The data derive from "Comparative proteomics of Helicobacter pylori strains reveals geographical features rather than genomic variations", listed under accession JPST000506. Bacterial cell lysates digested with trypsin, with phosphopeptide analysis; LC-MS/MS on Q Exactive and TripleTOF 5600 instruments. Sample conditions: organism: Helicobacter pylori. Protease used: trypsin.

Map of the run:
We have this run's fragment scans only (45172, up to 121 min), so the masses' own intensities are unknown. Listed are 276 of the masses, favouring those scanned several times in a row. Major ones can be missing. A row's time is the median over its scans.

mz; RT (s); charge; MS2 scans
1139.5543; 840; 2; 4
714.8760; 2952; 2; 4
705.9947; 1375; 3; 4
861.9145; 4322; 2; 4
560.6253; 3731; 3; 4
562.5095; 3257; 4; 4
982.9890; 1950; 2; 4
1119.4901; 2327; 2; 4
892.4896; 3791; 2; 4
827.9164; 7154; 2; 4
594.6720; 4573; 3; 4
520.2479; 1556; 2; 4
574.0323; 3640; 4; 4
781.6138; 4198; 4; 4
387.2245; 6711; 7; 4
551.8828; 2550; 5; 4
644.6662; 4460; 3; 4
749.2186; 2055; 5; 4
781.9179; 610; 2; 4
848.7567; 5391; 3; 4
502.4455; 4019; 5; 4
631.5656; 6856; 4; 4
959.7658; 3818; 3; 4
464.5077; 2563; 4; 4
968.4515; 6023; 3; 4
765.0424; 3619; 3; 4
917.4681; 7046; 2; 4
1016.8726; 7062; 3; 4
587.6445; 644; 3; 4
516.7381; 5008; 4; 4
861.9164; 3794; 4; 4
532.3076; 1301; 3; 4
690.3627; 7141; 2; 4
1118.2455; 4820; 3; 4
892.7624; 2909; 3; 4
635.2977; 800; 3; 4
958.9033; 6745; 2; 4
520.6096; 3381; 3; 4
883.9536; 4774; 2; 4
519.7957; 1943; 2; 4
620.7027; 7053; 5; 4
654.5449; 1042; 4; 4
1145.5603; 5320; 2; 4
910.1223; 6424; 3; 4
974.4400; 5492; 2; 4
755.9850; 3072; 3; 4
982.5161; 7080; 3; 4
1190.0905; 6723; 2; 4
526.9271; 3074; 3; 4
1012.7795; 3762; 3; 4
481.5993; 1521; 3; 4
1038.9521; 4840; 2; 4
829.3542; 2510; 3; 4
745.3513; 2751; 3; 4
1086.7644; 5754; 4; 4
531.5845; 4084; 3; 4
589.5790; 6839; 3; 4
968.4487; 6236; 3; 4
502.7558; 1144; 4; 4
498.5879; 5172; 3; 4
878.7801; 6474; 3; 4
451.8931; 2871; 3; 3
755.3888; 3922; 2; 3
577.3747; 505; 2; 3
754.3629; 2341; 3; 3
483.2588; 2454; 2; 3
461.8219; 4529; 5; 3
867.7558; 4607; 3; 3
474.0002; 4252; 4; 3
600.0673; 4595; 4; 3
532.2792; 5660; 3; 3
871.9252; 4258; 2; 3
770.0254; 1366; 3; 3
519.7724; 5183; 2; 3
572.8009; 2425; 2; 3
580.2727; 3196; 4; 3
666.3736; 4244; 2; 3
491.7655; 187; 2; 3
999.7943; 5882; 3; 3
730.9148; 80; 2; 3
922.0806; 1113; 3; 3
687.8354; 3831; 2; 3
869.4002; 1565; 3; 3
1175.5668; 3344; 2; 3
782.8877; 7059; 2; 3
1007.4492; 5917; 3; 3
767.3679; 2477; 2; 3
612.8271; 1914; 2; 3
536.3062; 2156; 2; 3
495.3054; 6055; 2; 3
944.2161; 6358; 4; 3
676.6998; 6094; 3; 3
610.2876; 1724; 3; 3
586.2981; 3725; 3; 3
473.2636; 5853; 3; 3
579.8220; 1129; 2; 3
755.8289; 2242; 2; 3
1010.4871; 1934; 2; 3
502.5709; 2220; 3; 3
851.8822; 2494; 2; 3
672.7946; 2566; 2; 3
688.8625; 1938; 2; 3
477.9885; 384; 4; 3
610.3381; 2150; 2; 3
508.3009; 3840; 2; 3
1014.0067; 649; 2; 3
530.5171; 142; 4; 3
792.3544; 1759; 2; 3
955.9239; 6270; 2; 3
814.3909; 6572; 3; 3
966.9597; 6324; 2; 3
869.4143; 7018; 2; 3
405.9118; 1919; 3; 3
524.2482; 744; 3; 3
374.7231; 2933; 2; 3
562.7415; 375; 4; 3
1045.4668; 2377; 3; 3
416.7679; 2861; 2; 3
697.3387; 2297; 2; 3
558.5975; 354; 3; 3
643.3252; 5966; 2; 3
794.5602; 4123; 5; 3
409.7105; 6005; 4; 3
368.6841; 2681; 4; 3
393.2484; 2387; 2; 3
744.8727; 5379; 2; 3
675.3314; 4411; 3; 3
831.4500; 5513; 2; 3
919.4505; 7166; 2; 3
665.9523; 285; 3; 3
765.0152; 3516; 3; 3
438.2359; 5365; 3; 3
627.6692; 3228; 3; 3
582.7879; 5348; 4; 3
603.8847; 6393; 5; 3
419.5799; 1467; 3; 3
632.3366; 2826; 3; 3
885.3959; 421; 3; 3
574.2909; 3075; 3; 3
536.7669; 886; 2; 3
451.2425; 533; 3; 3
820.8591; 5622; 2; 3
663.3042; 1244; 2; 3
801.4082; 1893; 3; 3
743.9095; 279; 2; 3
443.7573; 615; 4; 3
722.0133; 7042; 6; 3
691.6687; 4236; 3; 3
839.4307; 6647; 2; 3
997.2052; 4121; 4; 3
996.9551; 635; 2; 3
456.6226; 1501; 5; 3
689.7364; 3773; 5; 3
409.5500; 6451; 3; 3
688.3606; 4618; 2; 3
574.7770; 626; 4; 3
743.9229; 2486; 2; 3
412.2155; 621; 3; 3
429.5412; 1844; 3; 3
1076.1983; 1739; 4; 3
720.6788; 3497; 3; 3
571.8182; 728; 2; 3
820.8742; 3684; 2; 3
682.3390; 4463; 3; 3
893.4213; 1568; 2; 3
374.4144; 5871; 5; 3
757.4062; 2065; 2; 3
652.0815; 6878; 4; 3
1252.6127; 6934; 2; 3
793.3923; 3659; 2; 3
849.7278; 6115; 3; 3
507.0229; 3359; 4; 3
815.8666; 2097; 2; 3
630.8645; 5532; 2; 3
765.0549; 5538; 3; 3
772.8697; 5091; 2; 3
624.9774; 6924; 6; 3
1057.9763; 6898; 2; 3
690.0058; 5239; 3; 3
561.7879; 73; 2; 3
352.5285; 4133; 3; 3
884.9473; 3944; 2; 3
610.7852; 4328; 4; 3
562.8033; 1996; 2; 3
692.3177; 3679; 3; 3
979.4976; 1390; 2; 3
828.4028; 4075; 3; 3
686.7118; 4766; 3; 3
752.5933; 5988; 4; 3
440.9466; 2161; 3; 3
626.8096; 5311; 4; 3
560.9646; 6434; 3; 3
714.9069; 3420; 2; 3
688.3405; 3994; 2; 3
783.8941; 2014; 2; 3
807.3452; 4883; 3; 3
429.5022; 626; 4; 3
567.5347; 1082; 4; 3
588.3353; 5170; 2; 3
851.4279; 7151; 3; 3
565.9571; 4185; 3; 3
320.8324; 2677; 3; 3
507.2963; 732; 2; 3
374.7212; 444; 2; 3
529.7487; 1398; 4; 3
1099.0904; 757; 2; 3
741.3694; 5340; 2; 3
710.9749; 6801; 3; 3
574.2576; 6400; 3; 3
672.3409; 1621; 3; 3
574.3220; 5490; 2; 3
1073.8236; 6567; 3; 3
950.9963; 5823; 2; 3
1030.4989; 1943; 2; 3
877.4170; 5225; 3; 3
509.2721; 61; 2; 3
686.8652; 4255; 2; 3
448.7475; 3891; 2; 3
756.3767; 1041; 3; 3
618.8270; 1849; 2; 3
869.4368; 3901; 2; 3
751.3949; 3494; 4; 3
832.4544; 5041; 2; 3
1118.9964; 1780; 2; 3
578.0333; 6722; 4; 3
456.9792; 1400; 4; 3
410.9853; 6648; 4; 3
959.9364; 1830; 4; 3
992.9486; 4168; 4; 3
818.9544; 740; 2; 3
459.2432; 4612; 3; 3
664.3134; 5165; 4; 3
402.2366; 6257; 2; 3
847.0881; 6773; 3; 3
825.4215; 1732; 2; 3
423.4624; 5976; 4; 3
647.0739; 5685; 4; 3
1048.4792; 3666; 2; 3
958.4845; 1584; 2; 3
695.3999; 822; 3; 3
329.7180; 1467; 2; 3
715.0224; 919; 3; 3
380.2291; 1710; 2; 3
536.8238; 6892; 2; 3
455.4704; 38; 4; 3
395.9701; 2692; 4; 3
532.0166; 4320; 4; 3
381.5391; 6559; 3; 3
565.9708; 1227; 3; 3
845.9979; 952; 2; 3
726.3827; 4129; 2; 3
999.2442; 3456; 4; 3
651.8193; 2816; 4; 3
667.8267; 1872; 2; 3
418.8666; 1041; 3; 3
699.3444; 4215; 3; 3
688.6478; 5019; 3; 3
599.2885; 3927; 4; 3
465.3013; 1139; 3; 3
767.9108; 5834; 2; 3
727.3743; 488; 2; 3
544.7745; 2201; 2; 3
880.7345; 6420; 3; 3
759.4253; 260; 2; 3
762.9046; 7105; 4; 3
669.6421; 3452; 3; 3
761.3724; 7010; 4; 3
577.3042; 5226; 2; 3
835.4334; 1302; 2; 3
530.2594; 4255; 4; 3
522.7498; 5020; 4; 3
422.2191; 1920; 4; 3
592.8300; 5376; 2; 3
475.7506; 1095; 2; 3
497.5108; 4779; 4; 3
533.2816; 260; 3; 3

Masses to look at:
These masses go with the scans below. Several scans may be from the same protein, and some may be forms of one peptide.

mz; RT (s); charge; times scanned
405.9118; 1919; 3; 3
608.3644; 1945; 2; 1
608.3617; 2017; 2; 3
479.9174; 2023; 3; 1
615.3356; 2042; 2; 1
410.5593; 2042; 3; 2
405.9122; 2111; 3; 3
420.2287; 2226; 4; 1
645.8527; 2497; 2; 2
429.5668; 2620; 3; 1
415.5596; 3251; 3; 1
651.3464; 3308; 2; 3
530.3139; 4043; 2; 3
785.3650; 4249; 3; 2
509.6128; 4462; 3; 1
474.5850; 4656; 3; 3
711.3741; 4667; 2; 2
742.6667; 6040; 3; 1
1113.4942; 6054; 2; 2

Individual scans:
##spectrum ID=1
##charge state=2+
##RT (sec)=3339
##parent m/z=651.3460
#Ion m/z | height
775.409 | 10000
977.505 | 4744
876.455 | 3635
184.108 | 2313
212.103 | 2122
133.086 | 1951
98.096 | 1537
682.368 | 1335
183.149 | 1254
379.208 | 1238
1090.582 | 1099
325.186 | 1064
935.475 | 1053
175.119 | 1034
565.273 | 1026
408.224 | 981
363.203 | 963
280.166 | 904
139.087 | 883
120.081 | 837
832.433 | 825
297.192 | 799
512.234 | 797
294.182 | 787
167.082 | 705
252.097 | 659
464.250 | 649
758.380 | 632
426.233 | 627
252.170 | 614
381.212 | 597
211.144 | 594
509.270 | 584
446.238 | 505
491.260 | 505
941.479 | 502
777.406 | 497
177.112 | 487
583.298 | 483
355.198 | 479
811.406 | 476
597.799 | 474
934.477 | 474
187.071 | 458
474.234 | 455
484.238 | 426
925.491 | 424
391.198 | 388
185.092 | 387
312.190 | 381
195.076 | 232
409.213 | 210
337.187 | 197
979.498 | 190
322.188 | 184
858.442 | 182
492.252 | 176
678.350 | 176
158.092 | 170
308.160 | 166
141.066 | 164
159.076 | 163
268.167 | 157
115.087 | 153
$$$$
Shortlist:
1. (cam)-GPLTTPIGEGFR - fair
Peak identities:
y1: 175.12
y2: 322.19
y3: 379.21
y5: 565.27
y6: 678.35
y7: 775.41
y8: 876.46
y9: 977.51
y10: 1090.58
b2: 212.10
b3: 325.19
b4: 426.23
y1-NH3: 158.09
y7-NH3: 758.38
y8-H2O: 858.44
b4-H2O: 408.22
b5-H2O: 509.27
a2: 184.11
a3: 297.19
GE-CO internal: 159.08
PL-CO internal: 183.15
GE internal: 187.07
PL internal: 211.14
PIG internal: 268.17
PLT-H2O internal: 294.18
PLT internal: 312.19
imm(F): 120.08

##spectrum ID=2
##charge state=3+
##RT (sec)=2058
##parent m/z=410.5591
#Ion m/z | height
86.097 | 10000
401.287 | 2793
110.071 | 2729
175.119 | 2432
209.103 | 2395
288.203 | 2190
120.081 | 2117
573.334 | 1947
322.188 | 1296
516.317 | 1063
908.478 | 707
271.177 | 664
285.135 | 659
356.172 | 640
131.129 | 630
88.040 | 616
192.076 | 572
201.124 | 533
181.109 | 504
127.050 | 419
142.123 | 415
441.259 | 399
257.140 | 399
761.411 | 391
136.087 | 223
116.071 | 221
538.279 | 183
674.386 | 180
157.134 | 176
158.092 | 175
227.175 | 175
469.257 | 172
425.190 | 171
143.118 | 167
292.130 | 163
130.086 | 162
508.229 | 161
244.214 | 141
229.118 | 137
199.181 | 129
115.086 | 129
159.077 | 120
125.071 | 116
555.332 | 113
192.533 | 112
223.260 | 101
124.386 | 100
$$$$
Shortlist:
1. IAHFSTGDLLR - firm
Peak identities:
y1: 175.12
y2: 288.20
y3: 401.29
y4: 516.32
y5: 573.33
y6: 674.39
y7: 761.41
y8: 908.48
b3: 322.19
b4: 469.26
y1-NH3: 158.09
y2-NH3: 271.18
y5-H2O: 555.33
b5-H2O: 538.28
a2: 157.13
a4: 441.26
TG internal: 159.08
AH-CO internal: 181.11
LL-CO internal: 199.18
DL-CO internal: 201.12
AH internal: 209.10
LL internal: 227.18
DL internal: 229.12
HF-CO internal: 257.14
HF internal: 285.14
AHF internal: 356.17
imm(L/I): 86.10
imm(D): 88.04
imm(H): 110.07
imm(F): 120.08

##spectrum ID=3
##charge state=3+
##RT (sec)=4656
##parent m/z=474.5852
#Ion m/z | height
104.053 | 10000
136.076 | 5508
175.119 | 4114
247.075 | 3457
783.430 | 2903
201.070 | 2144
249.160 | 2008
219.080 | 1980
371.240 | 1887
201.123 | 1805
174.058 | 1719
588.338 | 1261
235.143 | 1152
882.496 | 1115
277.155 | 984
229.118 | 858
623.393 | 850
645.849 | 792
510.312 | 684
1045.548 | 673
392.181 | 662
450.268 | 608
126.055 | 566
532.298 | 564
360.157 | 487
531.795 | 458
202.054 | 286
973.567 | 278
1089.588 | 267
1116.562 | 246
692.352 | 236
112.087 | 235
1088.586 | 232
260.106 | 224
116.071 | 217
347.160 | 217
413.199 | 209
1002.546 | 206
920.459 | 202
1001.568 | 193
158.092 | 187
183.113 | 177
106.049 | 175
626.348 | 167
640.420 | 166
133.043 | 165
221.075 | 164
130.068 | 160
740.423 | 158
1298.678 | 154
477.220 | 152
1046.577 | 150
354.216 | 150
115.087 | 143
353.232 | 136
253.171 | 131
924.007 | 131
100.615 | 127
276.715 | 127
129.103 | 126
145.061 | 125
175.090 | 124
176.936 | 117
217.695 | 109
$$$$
Shortlist:
1. MDLYVC(cam)LRPVR - firm
Peak identities:
y1: 175.12
y3: 371.24
y5: 640.42
y7 2+: 450.27
y8 2+: 531.80
y9 2+: 588.34
y10 2+: 645.85
b2: 247.08
b3: 360.16
y1-NH3: 158.09
y3-NH3: 354.22
y4-NH3: 510.31
y5-NH3: 623.39
y6-NH3: 783.43
y7-NH3: 882.50
y8-NH3: 1045.55
a2: 219.08
DL-CO internal: 201.12
DL internal: 229.12
LY-CO internal: 249.16
VC(cam) internal: 260.11
LY internal: 277.16
DLY internal: 392.18
imm(M): 104.05
imm(R-NH3): 112.09
imm(C(cam)): 133.04
imm(Y): 136.08
y8 2+ isotope: 532.30

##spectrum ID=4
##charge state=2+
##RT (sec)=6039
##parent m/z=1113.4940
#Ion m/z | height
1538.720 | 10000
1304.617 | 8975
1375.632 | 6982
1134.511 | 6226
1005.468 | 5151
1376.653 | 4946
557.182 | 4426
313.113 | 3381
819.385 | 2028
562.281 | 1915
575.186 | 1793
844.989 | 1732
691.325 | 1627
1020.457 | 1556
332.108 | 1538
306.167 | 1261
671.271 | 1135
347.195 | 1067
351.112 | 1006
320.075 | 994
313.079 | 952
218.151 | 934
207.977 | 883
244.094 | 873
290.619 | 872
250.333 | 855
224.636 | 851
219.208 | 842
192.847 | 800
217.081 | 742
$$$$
Shortlist:
1. ENSEDIYAGIEWQEGSAEAK - firm
Peak identities:
y2: 218.15
y3: 347.20
y6: 562.28
y7: 691.33
y8: 819.39
y9: 1005.47
y10: 1134.51
y12: 1304.62
y14: 1538.72
b2: 244.09
b3-H2O: 313.11
b5-H2O: 557.18
SE internal: 217.08
SED internal: 332.11

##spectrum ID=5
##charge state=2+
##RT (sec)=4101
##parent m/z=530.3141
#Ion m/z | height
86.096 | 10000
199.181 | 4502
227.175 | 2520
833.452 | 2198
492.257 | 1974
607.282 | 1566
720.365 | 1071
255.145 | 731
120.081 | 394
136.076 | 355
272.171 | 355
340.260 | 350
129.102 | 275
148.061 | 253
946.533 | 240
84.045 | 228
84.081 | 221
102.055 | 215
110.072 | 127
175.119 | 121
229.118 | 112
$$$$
Shortlist:
1. IILIDGYPR - firm
Peak identities:
y1: 175.12
y2: 272.17
y4: 492.26
y5: 607.28
y6: 720.37
y7: 833.45
y8: 946.53
b2: 227.18
b3: 340.26
y2-NH3: 255.15
a2: 199.18
ID internal: 229.12
imm(L/I): 86.10
imm(Y): 136.08

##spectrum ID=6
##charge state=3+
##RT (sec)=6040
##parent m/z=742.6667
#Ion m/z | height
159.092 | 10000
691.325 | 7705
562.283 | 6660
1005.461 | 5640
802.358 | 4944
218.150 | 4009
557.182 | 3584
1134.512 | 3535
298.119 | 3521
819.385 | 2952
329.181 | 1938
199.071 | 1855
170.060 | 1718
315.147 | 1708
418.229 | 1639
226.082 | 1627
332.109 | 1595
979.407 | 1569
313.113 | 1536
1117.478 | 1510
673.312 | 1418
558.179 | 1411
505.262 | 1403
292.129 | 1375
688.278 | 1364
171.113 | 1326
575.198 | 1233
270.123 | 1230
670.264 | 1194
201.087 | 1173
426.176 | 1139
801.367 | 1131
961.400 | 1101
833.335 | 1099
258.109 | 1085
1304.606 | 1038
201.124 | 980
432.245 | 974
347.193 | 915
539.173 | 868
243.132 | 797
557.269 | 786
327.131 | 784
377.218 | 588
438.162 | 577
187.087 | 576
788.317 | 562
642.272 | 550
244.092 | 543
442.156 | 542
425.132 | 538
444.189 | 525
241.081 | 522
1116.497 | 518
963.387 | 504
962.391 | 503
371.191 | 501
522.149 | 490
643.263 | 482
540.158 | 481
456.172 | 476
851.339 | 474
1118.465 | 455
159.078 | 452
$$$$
The same neutral mass as scan 4, in a different charge state and at about the same time. The peaks in common include that scan's y2, y3, y6, y7, y8, y9, y10 and y12.
Shortlist:
1. ENSEDIYAGIEWQEGSAEAK - firm
Peak identities:
y2: 218.15
y3: 347.19
y4: 418.23
y5: 505.26
y6: 562.28
y7: 691.33
y8: 819.39
y9: 1005.46
y10: 1134.51
y12: 1304.61
b2: 244.09
b5: 575.20
b6: 688.28
b7: 851.34
b9: 979.41
y2-NH3: 201.12
y3-H2O: 329.18
y7-H2O: 673.31
y8-H2O: 801.37
y8-NH3: 802.36
y10-H2O: 1116.50
y10-NH3: 1117.48
b2-H2O: 226.08
b3-H2O: 313.11
b4-H2O: 442.16
b5-H2O: 557.18
b6-H2O: 670.26
b7-H2O: 833.34
SA internal: 159.08
GI internal: 171.11
AE internal: 201.09
IE internal: 243.13
QE internal: 258.11
YAG internal: 292.13
WQ internal: 315.15
SED internal: 332.11
AGIE internal: 371.19
EWQ-H2O internal: 426.18
EWQ internal: 444.19
IEWQ internal: 557.27
imm(W): 159.09

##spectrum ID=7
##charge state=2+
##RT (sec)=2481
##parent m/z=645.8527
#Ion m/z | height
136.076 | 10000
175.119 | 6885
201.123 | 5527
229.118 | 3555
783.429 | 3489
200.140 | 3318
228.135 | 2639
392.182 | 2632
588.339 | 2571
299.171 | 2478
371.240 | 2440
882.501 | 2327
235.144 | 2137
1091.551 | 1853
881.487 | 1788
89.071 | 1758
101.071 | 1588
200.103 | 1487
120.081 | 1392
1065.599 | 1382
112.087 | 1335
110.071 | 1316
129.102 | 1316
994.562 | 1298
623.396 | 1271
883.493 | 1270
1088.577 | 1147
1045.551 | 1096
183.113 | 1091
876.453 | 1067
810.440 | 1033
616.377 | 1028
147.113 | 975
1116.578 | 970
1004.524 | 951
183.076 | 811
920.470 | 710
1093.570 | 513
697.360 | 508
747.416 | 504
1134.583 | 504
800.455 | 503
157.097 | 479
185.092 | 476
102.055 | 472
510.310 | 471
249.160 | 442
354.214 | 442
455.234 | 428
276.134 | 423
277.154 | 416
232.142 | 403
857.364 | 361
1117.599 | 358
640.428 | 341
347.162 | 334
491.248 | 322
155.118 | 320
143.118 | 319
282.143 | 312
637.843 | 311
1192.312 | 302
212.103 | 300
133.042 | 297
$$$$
Compared with scan 3, the neutral mass is about 131.04 Da lighter. Shared peaks include that scan's y1, y3, y5 and y9 2+. Moved by the same mass: scan 3's b3 to 229.12 (b2 here).
Shortlist:
1. DLYVC(cam)LRPVR - firm
Peak identities:
y1: 175.12
y3: 371.24
y5: 640.43
y6: 800.46
y9 2+: 588.34
b2: 229.12
b3: 392.18
b4: 491.25
b7: 920.47
b9: 1116.58
y3-NH3: 354.21
y4-NH3: 510.31
y5-NH3: 623.40
y6-NH3: 783.43
y7-NH3: 882.50
y8-NH3: 1045.55
a2: 201.12
LY-CO internal: 249.16
LY internal: 277.15
imm(R-NH3): 112.09
imm(C(cam)): 133.04
imm(Y): 136.08

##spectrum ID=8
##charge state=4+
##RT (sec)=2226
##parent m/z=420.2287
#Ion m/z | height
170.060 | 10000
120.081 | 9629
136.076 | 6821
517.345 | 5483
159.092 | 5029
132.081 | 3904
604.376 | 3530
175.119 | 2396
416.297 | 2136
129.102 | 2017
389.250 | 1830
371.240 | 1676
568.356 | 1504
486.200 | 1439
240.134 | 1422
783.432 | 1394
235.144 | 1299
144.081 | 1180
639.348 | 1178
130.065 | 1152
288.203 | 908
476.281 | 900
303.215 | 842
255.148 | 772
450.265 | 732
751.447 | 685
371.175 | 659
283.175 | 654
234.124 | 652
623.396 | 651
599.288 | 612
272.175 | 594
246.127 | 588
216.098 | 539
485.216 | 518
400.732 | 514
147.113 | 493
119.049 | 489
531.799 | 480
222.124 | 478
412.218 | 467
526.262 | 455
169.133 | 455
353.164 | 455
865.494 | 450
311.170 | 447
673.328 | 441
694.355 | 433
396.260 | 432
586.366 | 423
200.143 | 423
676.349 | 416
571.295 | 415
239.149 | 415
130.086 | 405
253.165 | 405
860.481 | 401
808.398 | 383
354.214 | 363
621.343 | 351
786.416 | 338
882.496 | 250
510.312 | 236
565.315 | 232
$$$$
Relative to scan 3, the neutral mass is about 256.15 Da heavier. Shared peaks include that scan's y1, y3, y7 2+ and y8 2+.
Shortlist:
1. QKMDLYVC(cam)LRPVR - good
Peak identities:
y1: 175.12
y3: 371.24
y6 2+: 400.73
y7 2+: 450.27
y8 2+: 531.80
y3-NH3: 354.21
y4-NH3: 510.31
y5-NH3: 623.40
y6-NH3: 783.43
y7-NH3: 882.50
b2-H2O: 239.15
b2-NH3: 240.13
b2-H2O 2+: 120.08
b3-NH3: 371.18
b4-H2O: 485.22
b4-NH3: 486.20
b5-NH3: 599.29
imm(Y): 136.08

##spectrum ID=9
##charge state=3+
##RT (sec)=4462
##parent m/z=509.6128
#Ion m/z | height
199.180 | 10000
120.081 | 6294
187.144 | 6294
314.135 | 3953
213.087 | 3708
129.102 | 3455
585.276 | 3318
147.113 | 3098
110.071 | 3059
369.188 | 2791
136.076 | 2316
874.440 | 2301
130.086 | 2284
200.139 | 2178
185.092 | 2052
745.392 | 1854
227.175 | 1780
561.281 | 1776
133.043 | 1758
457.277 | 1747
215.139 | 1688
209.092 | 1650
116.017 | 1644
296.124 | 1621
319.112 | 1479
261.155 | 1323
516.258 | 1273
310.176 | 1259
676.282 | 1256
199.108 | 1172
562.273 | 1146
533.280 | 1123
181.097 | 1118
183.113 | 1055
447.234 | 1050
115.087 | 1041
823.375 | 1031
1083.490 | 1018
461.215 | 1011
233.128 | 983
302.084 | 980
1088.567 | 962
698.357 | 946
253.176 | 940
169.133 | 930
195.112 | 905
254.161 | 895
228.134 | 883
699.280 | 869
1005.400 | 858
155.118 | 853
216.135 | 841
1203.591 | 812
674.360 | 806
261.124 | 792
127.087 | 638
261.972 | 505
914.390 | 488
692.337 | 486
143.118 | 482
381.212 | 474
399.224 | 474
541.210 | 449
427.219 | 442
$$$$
Shortlist:
1. LLPDTIEAINHYK - firm
Peak identities:
y1: 147.11
y2: 310.18
y3: 447.23
y4: 561.28
y5: 674.36
y6: 745.39
y7: 874.44
y9: 1088.57
y10: 1203.59
b2: 227.18
y1-H2O: 129.10
y1-NH3: 130.09
y12-H2O 2+: 698.36
a2: 199.18
PDT-H2O internal: 296.12
PDT internal: 314.14
LPDT internal: 427.22
imm(H): 110.07
imm(Y): 136.08

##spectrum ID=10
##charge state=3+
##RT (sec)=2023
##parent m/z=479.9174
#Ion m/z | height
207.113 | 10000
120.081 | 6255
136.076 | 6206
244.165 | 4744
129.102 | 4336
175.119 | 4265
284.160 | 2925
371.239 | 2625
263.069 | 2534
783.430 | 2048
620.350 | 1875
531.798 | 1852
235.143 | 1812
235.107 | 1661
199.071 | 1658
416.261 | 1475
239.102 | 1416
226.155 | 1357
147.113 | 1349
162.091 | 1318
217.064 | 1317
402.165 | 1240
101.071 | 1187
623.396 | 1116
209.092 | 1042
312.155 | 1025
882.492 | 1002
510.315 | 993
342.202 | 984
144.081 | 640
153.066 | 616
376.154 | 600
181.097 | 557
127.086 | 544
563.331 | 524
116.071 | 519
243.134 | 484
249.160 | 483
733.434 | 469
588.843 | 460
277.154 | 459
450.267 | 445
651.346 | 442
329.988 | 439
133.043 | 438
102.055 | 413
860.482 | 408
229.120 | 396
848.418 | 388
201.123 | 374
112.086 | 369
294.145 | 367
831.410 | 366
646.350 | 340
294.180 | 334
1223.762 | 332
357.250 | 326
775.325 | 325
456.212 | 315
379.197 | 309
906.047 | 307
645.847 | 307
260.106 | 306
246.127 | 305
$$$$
Relative to scan 3, this peptide measures about 16.00 Da heavier. The peaks in common include that scan's y1, y3, y7 2+, y8 2+ and y10 2+. Moved by the same mass: scan 3's b2 to 263.07, b3 to 376.15.
Shortlist:
1. M(ox)DLYVC(cam)LRPVR - firm
Peak identities:
y1: 175.12
y3: 371.24
y7 2+: 450.27
y8 2+: 531.80
y10 2+: 645.85
b2: 263.07
b3: 376.15
y4-NH3: 510.32
y5-NH3: 623.40
y6-NH3: 783.43
y7-NH3: 882.49
b2-CH4SO: 199.07
b3-CH4SO: 312.16
imm(R-NH3): 112.09
imm(C(cam)): 133.04
imm(Y): 136.08
y10 2+ isotope: 646.35

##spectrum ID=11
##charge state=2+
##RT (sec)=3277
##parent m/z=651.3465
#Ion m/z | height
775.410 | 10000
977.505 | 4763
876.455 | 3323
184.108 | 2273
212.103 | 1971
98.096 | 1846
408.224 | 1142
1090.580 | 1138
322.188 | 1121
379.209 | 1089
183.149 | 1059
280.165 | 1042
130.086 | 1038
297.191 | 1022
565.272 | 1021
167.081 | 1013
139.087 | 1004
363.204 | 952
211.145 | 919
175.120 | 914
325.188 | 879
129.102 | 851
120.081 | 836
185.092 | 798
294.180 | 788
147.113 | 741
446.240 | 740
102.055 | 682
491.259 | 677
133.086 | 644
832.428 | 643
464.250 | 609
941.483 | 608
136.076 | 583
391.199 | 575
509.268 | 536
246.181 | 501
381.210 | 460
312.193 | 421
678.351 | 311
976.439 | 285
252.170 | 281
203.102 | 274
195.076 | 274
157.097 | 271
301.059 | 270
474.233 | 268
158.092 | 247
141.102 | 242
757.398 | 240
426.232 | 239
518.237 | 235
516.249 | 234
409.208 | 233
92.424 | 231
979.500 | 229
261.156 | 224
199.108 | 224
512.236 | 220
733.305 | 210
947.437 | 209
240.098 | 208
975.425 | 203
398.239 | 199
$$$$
Shortlist:
1. (cam)-GPLTTPIGEGFR - fair
Peak identities:
y1: 175.12
y2: 322.19
y3: 379.21
y5: 565.27
y6: 678.35
y7: 775.41
y8: 876.46
y9: 977.51
y10: 1090.58
b2: 212.10
b3: 325.19
b4: 426.23
y1-NH3: 158.09
y7-H2O: 757.40
b4-H2O: 408.22
b5-H2O: 509.27
a2: 184.11
a3: 297.19
a4: 398.24
PL-CO internal: 183.15
TT-H2O internal: 185.09
TP internal: 199.11
TT internal: 203.10
PL internal: 211.15
PLT-H2O internal: 294.18
PLT internal: 312.19
imm(E): 102.06
imm(F): 120.08

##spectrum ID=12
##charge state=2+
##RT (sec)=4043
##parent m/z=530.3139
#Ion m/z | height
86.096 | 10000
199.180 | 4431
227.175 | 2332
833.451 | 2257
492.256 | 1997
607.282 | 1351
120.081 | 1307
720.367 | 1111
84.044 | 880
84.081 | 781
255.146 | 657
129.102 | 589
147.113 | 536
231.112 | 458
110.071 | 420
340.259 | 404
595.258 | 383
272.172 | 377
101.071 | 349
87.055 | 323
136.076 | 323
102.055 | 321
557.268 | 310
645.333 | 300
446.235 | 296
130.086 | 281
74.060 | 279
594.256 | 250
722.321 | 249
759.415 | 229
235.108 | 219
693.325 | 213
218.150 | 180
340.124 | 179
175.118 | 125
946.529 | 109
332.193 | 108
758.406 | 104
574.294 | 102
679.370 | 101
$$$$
Same precursor as scan 5. Recurring here: scan 5's b3, y1, y2, y4, y5, y6, y7 and y8.
Shortlist:
1. IILIDGYPR - firm
Peak identities:
y1: 175.12
y2: 272.17
y4: 492.26
y5: 607.28
y6: 720.37
y7: 833.45
y8: 946.53
b2: 227.18
b3: 340.26
y2-NH3: 255.15
a2: 199.18
imm(L/I): 86.10
imm(Y): 136.08

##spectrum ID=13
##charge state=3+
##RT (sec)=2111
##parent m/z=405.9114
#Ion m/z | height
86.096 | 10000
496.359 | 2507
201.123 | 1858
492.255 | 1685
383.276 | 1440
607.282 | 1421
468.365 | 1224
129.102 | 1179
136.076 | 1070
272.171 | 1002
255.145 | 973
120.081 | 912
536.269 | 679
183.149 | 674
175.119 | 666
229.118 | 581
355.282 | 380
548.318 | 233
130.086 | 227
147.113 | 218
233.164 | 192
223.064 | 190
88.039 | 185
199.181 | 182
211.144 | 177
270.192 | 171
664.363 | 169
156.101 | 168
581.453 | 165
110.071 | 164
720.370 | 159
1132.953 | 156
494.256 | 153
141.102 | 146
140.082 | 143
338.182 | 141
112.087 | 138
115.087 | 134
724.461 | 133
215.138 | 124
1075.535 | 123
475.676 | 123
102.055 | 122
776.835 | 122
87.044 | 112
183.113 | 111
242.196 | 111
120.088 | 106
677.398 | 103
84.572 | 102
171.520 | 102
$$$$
Compared with scan 5, this peptide measures about 156.10 Da heavier. The peaks in common include that scan's y1, y2, y4, y5 and y6. Moved by the same mass: that scan's b2 to 383.28 (b3 here), b3 to 496.36 (b4 here).
Shortlist:
1. RIILIDGYPR - firm
Peak identities:
y1: 175.12
y2: 272.17
y4: 492.26
y5: 607.28
y6: 720.37
b2: 270.19
b3: 383.28
b4: 496.36
y2-NH3: 255.15
a2: 242.20
a3: 355.28
a4: 468.37
ID-CO internal: 201.12
ID internal: 229.12
imm(L/I): 86.10
imm(D): 88.04
imm(R-NH3): 112.09
imm(Y): 136.08

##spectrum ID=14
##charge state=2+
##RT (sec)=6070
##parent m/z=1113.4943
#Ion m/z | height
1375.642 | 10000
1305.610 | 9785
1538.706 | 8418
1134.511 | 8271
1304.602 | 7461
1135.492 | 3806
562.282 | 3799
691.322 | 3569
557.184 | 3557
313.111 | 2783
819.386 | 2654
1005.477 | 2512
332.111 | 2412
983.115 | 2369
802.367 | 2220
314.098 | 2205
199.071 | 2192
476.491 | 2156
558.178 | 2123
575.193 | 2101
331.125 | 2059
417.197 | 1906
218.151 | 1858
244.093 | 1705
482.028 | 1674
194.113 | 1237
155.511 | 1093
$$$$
The same precursor as scan 4. The peaks in common include scan 4's y2, y6, y7, y8, y9, y10, y12 and y14.
Shortlist:
1. ENSEDIYAGIEWQEGSAEAK - firm
Peak identities:
y2: 218.15
y6: 562.28
y7: 691.32
y8: 819.39
y9: 1005.48
y10: 1134.51
y12: 1304.60
y13: 1375.64
y14: 1538.71
b2: 244.09
b3: 331.13
b5: 575.19
y8-NH3: 802.37
b3-H2O: 313.11
b3-NH3: 314.10
b5-H2O: 557.18
b5-NH3: 558.18
SED internal: 332.11
y12 isotope: 1305.61

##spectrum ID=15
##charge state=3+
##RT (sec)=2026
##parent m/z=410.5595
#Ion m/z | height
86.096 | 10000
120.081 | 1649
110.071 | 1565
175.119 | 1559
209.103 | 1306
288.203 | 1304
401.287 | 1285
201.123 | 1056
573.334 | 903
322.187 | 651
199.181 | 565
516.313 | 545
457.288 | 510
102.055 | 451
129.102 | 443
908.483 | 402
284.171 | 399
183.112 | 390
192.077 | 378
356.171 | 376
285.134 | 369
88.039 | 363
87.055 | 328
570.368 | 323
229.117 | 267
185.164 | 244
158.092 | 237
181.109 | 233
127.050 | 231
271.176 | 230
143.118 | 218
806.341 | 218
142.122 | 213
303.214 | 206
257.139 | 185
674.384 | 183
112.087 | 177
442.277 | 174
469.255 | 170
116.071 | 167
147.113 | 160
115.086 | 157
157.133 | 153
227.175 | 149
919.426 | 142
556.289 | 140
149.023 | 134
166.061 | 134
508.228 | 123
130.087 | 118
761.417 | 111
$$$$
Same precursor as scan 2. Recurring here: scan 2's y1, y2, y3, y4, y5, y6, y7 and y8.
Shortlist:
1. IAHFSTGDLLR - firm
Peak identities:
y1: 175.12
y2: 288.20
y3: 401.29
y4: 516.31
y5: 573.33
y6: 674.38
y7: 761.42
y8: 908.48
b3: 322.19
b4: 469.26
b5: 556.29
y1-NH3: 158.09
y2-NH3: 271.18
a2: 157.13
AH-CO internal: 181.11
LL-CO internal: 199.18
DL-CO internal: 201.12
AH internal: 209.10
LL internal: 227.18
DL internal: 229.12
HF-CO internal: 257.14
HF internal: 285.13
AHF internal: 356.17
imm(L/I): 86.10
imm(D): 88.04
imm(H): 110.07
imm(R-NH3): 112.09
imm(F): 120.08

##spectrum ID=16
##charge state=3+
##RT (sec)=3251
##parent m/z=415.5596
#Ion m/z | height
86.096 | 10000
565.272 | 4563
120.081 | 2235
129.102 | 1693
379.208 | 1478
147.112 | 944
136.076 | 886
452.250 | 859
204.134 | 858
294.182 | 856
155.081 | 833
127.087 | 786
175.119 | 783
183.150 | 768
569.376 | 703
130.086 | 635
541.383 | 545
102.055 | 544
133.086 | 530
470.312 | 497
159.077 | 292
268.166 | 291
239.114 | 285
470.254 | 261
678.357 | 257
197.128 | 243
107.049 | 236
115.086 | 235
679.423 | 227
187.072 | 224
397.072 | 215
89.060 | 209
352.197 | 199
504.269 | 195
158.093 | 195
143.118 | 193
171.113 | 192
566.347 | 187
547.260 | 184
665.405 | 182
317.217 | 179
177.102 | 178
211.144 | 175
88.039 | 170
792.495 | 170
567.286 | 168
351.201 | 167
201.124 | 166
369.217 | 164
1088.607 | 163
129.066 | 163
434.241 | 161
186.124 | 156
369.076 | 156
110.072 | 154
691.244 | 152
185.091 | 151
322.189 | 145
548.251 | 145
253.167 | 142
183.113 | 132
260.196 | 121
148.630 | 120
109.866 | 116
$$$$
Shortlist:
1. GPLTTPIGEGFR - firm
Peak identities:
y1: 175.12
y2: 322.19
y3: 379.21
y5: 565.27
y6: 678.36
b2: 155.08
b3: 268.17
b4: 369.22
y1-NH3: 158.09
y5-H2O: 547.26
y5-NH3: 548.25
b4-H2O: 351.20
b5-H2O: 452.25
a2: 127.09
IG-CO internal: 143.12
GE-CO internal: 159.08
IG internal: 171.11
PL-CO internal: 183.15
GE internal: 187.07
PL internal: 211.14
imm(L/I): 86.10
imm(E): 102.06
imm(F): 120.08

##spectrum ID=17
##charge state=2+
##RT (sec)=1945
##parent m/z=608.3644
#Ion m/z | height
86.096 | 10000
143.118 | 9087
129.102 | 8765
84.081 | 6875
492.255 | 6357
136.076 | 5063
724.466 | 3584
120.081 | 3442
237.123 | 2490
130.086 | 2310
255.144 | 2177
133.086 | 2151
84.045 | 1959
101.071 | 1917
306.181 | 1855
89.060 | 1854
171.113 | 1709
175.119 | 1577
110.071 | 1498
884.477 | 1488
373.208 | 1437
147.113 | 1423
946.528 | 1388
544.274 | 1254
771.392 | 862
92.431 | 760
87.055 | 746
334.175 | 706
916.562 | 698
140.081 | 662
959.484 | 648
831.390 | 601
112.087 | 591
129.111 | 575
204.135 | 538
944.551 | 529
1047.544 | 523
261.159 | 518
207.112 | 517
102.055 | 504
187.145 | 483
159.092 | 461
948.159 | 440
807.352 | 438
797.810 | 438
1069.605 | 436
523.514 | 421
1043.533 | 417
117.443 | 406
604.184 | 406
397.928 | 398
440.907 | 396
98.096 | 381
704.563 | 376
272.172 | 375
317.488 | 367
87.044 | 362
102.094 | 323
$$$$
Same neutral mass as scan 13, in a different charge state, but 3 min earlier. The peaks in common include scan 13's y1, y2 and y4.
Shortlist:
1. RIILIDGYPR - good
Peak identities:
y1: 175.12
y2: 272.17
y4: 492.26
y8: 946.53
b6: 724.47
b8: 944.55
y2-NH3: 255.14
a1: 129.11
a8: 916.56
imm(L/I): 86.10
imm(R-NH3): 112.09
imm(Y): 136.08

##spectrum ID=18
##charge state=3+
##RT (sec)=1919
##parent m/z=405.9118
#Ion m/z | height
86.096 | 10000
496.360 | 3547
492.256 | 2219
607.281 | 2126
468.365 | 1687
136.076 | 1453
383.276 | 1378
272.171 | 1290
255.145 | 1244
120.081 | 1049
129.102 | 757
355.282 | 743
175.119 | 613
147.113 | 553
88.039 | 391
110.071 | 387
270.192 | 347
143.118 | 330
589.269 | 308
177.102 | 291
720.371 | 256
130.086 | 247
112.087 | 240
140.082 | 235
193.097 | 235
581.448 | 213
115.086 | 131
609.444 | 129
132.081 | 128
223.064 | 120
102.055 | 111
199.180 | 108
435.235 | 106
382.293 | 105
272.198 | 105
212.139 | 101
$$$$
The same neutral mass as scan 17, in a different charge state and at about the same time. Shared peaks include that scan's y1, y2 and y4.
Shortlist:
1. RIILIDGYPR - firm
Peak identities:
y1: 175.12
y2: 272.17
y3: 435.24
y4: 492.26
y5: 607.28
y6: 720.37
b2: 270.19
b3: 383.28
b4: 496.36
b5: 609.44
y2-NH3: 255.15
y5-H2O: 589.27
a3: 355.28
a4: 468.37
a5: 581.45
imm(L/I): 86.10
imm(D): 88.04
imm(R-NH3): 112.09
imm(Y): 136.08

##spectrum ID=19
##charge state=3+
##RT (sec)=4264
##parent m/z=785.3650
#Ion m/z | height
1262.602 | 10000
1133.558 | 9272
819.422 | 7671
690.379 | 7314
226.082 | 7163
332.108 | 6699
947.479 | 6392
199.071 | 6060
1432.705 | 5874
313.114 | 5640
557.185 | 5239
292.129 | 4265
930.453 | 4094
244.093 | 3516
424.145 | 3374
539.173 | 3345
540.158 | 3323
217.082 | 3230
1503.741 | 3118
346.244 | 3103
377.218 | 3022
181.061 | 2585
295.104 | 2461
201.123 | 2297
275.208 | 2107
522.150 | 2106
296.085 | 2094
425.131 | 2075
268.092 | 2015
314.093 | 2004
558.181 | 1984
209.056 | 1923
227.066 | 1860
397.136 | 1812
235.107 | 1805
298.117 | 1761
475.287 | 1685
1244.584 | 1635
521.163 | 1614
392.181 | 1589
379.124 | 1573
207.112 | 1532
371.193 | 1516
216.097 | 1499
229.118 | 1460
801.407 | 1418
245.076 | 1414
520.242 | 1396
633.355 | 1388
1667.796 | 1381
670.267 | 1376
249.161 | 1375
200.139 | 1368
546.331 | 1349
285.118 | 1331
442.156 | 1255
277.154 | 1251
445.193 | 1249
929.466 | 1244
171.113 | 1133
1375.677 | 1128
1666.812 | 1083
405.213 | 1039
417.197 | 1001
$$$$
Relative to scan 6, the neutral mass is about 128.09 Da heavier. Recurring here: that scan's b2. Moved by the same mass: scan 6's y2 to 346.24 (y3 here), y3 to 475.29 (y4 here), y4 to 546.33 (y5 here), y5 to 633.36 (y6 here), y6 to 690.38 (y7 here).
Shortlist:
1. ENSEDIYAGIEWQEGSAEAKK - firm
Peak identities:
y2: 275.21
y3: 346.24
y4: 475.29
y5: 546.33
y6: 633.36
y7: 690.38
y8: 819.42
y9: 947.48
y10: 1133.56
y11: 1262.60
y12: 1375.68
y13: 1432.71
y14: 1503.74
y15: 1666.81
b2: 244.09
y8-H2O: 801.41
y9-H2O: 929.47
y9-NH3: 930.45
y11-H2O: 1244.58
b2-H2O: 226.08
b2-NH3: 227.07
b3-H2O: 313.11
b4-H2O: 442.16
b5-H2O: 557.19
b6-H2O: 670.27
a2: 216.10
GI internal: 171.11
SE-H2O internal: 199.07
AK internal: 200.14
DI-CO internal: 201.12
YA-CO internal: 207.11
SE internal: 217.08
DI internal: 229.12
YA internal: 235.11
ED internal: 245.08
IY-CO internal: 249.16
IY internal: 277.15
YAG internal: 292.13
SED internal: 332.11
AGIE internal: 371.19
DIY internal: 392.18
IYAG internal: 405.21
SEDI internal: 445.19

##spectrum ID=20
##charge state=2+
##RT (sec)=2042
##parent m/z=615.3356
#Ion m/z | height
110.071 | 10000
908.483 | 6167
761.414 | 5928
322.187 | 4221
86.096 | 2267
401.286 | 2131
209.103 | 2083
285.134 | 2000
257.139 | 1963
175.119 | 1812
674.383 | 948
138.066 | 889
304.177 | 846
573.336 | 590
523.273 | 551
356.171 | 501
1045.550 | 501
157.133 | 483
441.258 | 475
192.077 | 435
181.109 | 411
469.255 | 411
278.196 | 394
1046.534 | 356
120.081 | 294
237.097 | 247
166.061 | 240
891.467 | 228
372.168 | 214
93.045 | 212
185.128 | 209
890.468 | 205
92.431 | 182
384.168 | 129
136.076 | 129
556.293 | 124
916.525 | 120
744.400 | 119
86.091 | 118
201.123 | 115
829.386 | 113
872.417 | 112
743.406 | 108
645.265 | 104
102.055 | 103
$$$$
Same neutral mass as scan 15, in a different charge state and at about the same time. Shared peaks include scan 15's b4, b5, y1, y3, y5, y6, y7 and y8.
Shortlist:
1. IAHFSTGDLLR - firm
Peak identities:
y1: 175.12
y3: 401.29
y5: 573.34
y6: 674.38
y7: 761.41
y8: 908.48
y9: 1045.55
y9 2+: 523.27
b2: 185.13
b3: 322.19
b4: 469.26
b5: 556.29
b8: 829.39
y7-H2O: 743.41
y8-H2O: 890.47
b3-H2O: 304.18
a2: 157.13
a4: 441.26
AH-CO internal: 181.11
AH internal: 209.10
HF-CO internal: 257.14
HF internal: 285.13
AHF internal: 356.17
HFS internal: 372.17
imm(L/I): 86.10
imm(H): 110.07
imm(F): 120.08
y8-H2O isotope: 891.47

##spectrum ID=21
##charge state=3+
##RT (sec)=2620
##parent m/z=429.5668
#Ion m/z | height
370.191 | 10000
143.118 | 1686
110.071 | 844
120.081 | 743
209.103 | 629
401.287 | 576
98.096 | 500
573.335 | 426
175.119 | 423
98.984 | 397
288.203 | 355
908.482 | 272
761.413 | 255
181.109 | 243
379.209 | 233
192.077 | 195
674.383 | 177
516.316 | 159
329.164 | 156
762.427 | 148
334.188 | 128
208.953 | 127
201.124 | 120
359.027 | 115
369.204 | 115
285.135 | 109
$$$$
Compared with scan 15, this peptide measures about 57.02 Da heavier. The peaks in common include scan 15's y1, y2, y3, y4, y5, y6, y7 and y8. Shifted by that mass: scan 15's b3 to 379.21.
Shortlist:
1. (cam)-IAHFSTGDLLR - tentative
2. IAH(cam)FSTGDLLR - speculative
Positional isomers that this scan does not fully resolve.
Peak identities under the best match:
y1: 175.12
y2: 288.20
y3: 401.29
y4: 516.32
y5: 573.34
y6: 674.38
y7: 761.41
y8: 908.48
b3: 379.21
a1: 143.12
imm(H): 110.07
imm(F): 120.08

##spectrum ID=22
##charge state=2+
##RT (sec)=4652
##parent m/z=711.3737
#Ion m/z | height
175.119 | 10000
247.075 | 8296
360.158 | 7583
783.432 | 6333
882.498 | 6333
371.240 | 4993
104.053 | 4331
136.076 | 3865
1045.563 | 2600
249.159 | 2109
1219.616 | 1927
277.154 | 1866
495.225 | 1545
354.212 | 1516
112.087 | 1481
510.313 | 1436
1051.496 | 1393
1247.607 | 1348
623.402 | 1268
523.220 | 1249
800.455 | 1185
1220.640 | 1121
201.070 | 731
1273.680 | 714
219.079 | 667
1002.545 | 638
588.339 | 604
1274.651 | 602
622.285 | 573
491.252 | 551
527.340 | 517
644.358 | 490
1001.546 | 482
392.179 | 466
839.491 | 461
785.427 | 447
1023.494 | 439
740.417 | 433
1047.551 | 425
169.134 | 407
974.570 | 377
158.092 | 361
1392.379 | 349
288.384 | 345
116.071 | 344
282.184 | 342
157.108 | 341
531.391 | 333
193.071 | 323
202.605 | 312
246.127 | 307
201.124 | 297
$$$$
The same neutral mass as scan 3, in a different charge state and at about the same time. The peaks in common include scan 3's b2, b3, y1, y3 and y9 2+.
Shortlist:
1. MDLYVC(cam)LRPVR - firm
Peak identities:
y1: 175.12
y3: 371.24
y4: 527.34
y6: 800.46
y9 2+: 588.34
b2: 247.08
b3: 360.16
b4: 523.22
b5: 622.29
b8: 1051.50
y1-H2O: 157.11
y1-NH3: 158.09
y3-NH3: 354.21
y4-NH3: 510.31
y5-NH3: 623.40
y6-NH3: 783.43
y7-NH3: 882.50
y8-NH3: 1045.56
y10-NH3: 1273.68
a2: 219.08
a4: 495.23
LY-CO internal: 249.16
LY internal: 277.15
DLY internal: 392.18
DLYV internal: 491.25
imm(M): 104.05
imm(R-NH3): 112.09
imm(Y): 136.08

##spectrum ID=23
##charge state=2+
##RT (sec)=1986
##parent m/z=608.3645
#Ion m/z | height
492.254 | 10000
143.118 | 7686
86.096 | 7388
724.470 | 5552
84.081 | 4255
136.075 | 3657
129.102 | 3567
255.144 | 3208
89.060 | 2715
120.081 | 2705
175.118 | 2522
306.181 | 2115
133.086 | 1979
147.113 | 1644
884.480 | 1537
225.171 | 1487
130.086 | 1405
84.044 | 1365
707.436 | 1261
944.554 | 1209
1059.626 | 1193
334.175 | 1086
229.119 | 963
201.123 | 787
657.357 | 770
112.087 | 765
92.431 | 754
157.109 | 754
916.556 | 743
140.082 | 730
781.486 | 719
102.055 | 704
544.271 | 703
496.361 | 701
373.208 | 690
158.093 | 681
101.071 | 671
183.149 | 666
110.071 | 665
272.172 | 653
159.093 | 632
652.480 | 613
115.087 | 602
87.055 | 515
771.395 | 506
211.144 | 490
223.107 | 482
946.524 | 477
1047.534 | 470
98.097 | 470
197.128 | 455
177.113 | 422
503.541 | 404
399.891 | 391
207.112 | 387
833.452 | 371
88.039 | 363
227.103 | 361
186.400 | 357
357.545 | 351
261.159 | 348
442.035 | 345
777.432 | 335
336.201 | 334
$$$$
Same precursor as scan 17. The peaks in common include scan 17's b6, b8, y1, y2, y4 and y8.
Shortlist:
1. RIILIDGYPR - firm
Peak identities:
y1: 175.12
y2: 272.17
y4: 492.25
y7: 833.45
y8: 946.52
y9: 1059.63
b4: 496.36
b6: 724.47
b7: 781.49
b8: 944.55
y1-H2O: 157.11
y1-NH3: 158.09
y2-NH3: 255.14
b6-NH3: 707.44
a8: 916.56
ID-CO internal: 201.12
ID internal: 229.12
imm(L/I): 86.10
imm(D): 88.04
imm(R-NH3): 112.09
imm(Y): 136.08

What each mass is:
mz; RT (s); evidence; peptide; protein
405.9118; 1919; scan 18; RIILIDGYPR; adk
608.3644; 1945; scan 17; RIILIDGYPR; adk
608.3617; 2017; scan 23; RIILIDGYPR; adk
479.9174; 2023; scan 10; M(ox)DLYVC(cam)LRPVR; icd
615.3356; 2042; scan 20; IAHFSTGDLLR; adk
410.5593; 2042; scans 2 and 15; IAHFSTGDLLR; adk
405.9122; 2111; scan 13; RIILIDGYPR; adk
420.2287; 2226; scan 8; QKMDLYVC(cam)LRPVR; icd
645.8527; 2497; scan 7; DLYVC(cam)LRPVR; icd
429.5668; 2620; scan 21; (cam)-IAHFSTGDLLR (uncertain); adk, if the peptide is right
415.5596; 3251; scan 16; GPLTTPIGEGFR; icd
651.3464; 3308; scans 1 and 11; (cam)-GPLTTPIGEGFR (uncertain); icd, if the peptide is right
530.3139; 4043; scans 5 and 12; IILIDGYPR; adk
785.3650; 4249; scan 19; ENSEDIYAGIEWQEGSAEAKK; icd
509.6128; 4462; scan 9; LLPDTIEAINHYK; icd
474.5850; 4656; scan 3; MDLYVC(cam)LRPVR; icd
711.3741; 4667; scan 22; MDLYVC(cam)LRPVR; icd
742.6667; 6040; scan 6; ENSEDIYAGIEWQEGSAEAK; icd
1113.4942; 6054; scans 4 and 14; ENSEDIYAGIEWQEGSAEAK; icd

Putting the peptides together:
- Scans 2, 5, 12, 13, 15, 17, 18, 20 and 23: 3 peptides of Adenylate kinase (adk, A0A7Z6X8G7). These scans cover residues 30-40 and 82-91 of its 191 residues. Scan 21 may belong here too.
- Scans 3, 4, 6, 7, 8, 9, 10, 14, 16, 19 and 22: 7 peptides of Isocitrate dehydrogenase [NADP] (icd, P56063). These scans cover residues 94-106, 111-122, 130-142 and 163-183 of its 425 residues. Scans 1 and 11 may belong here too.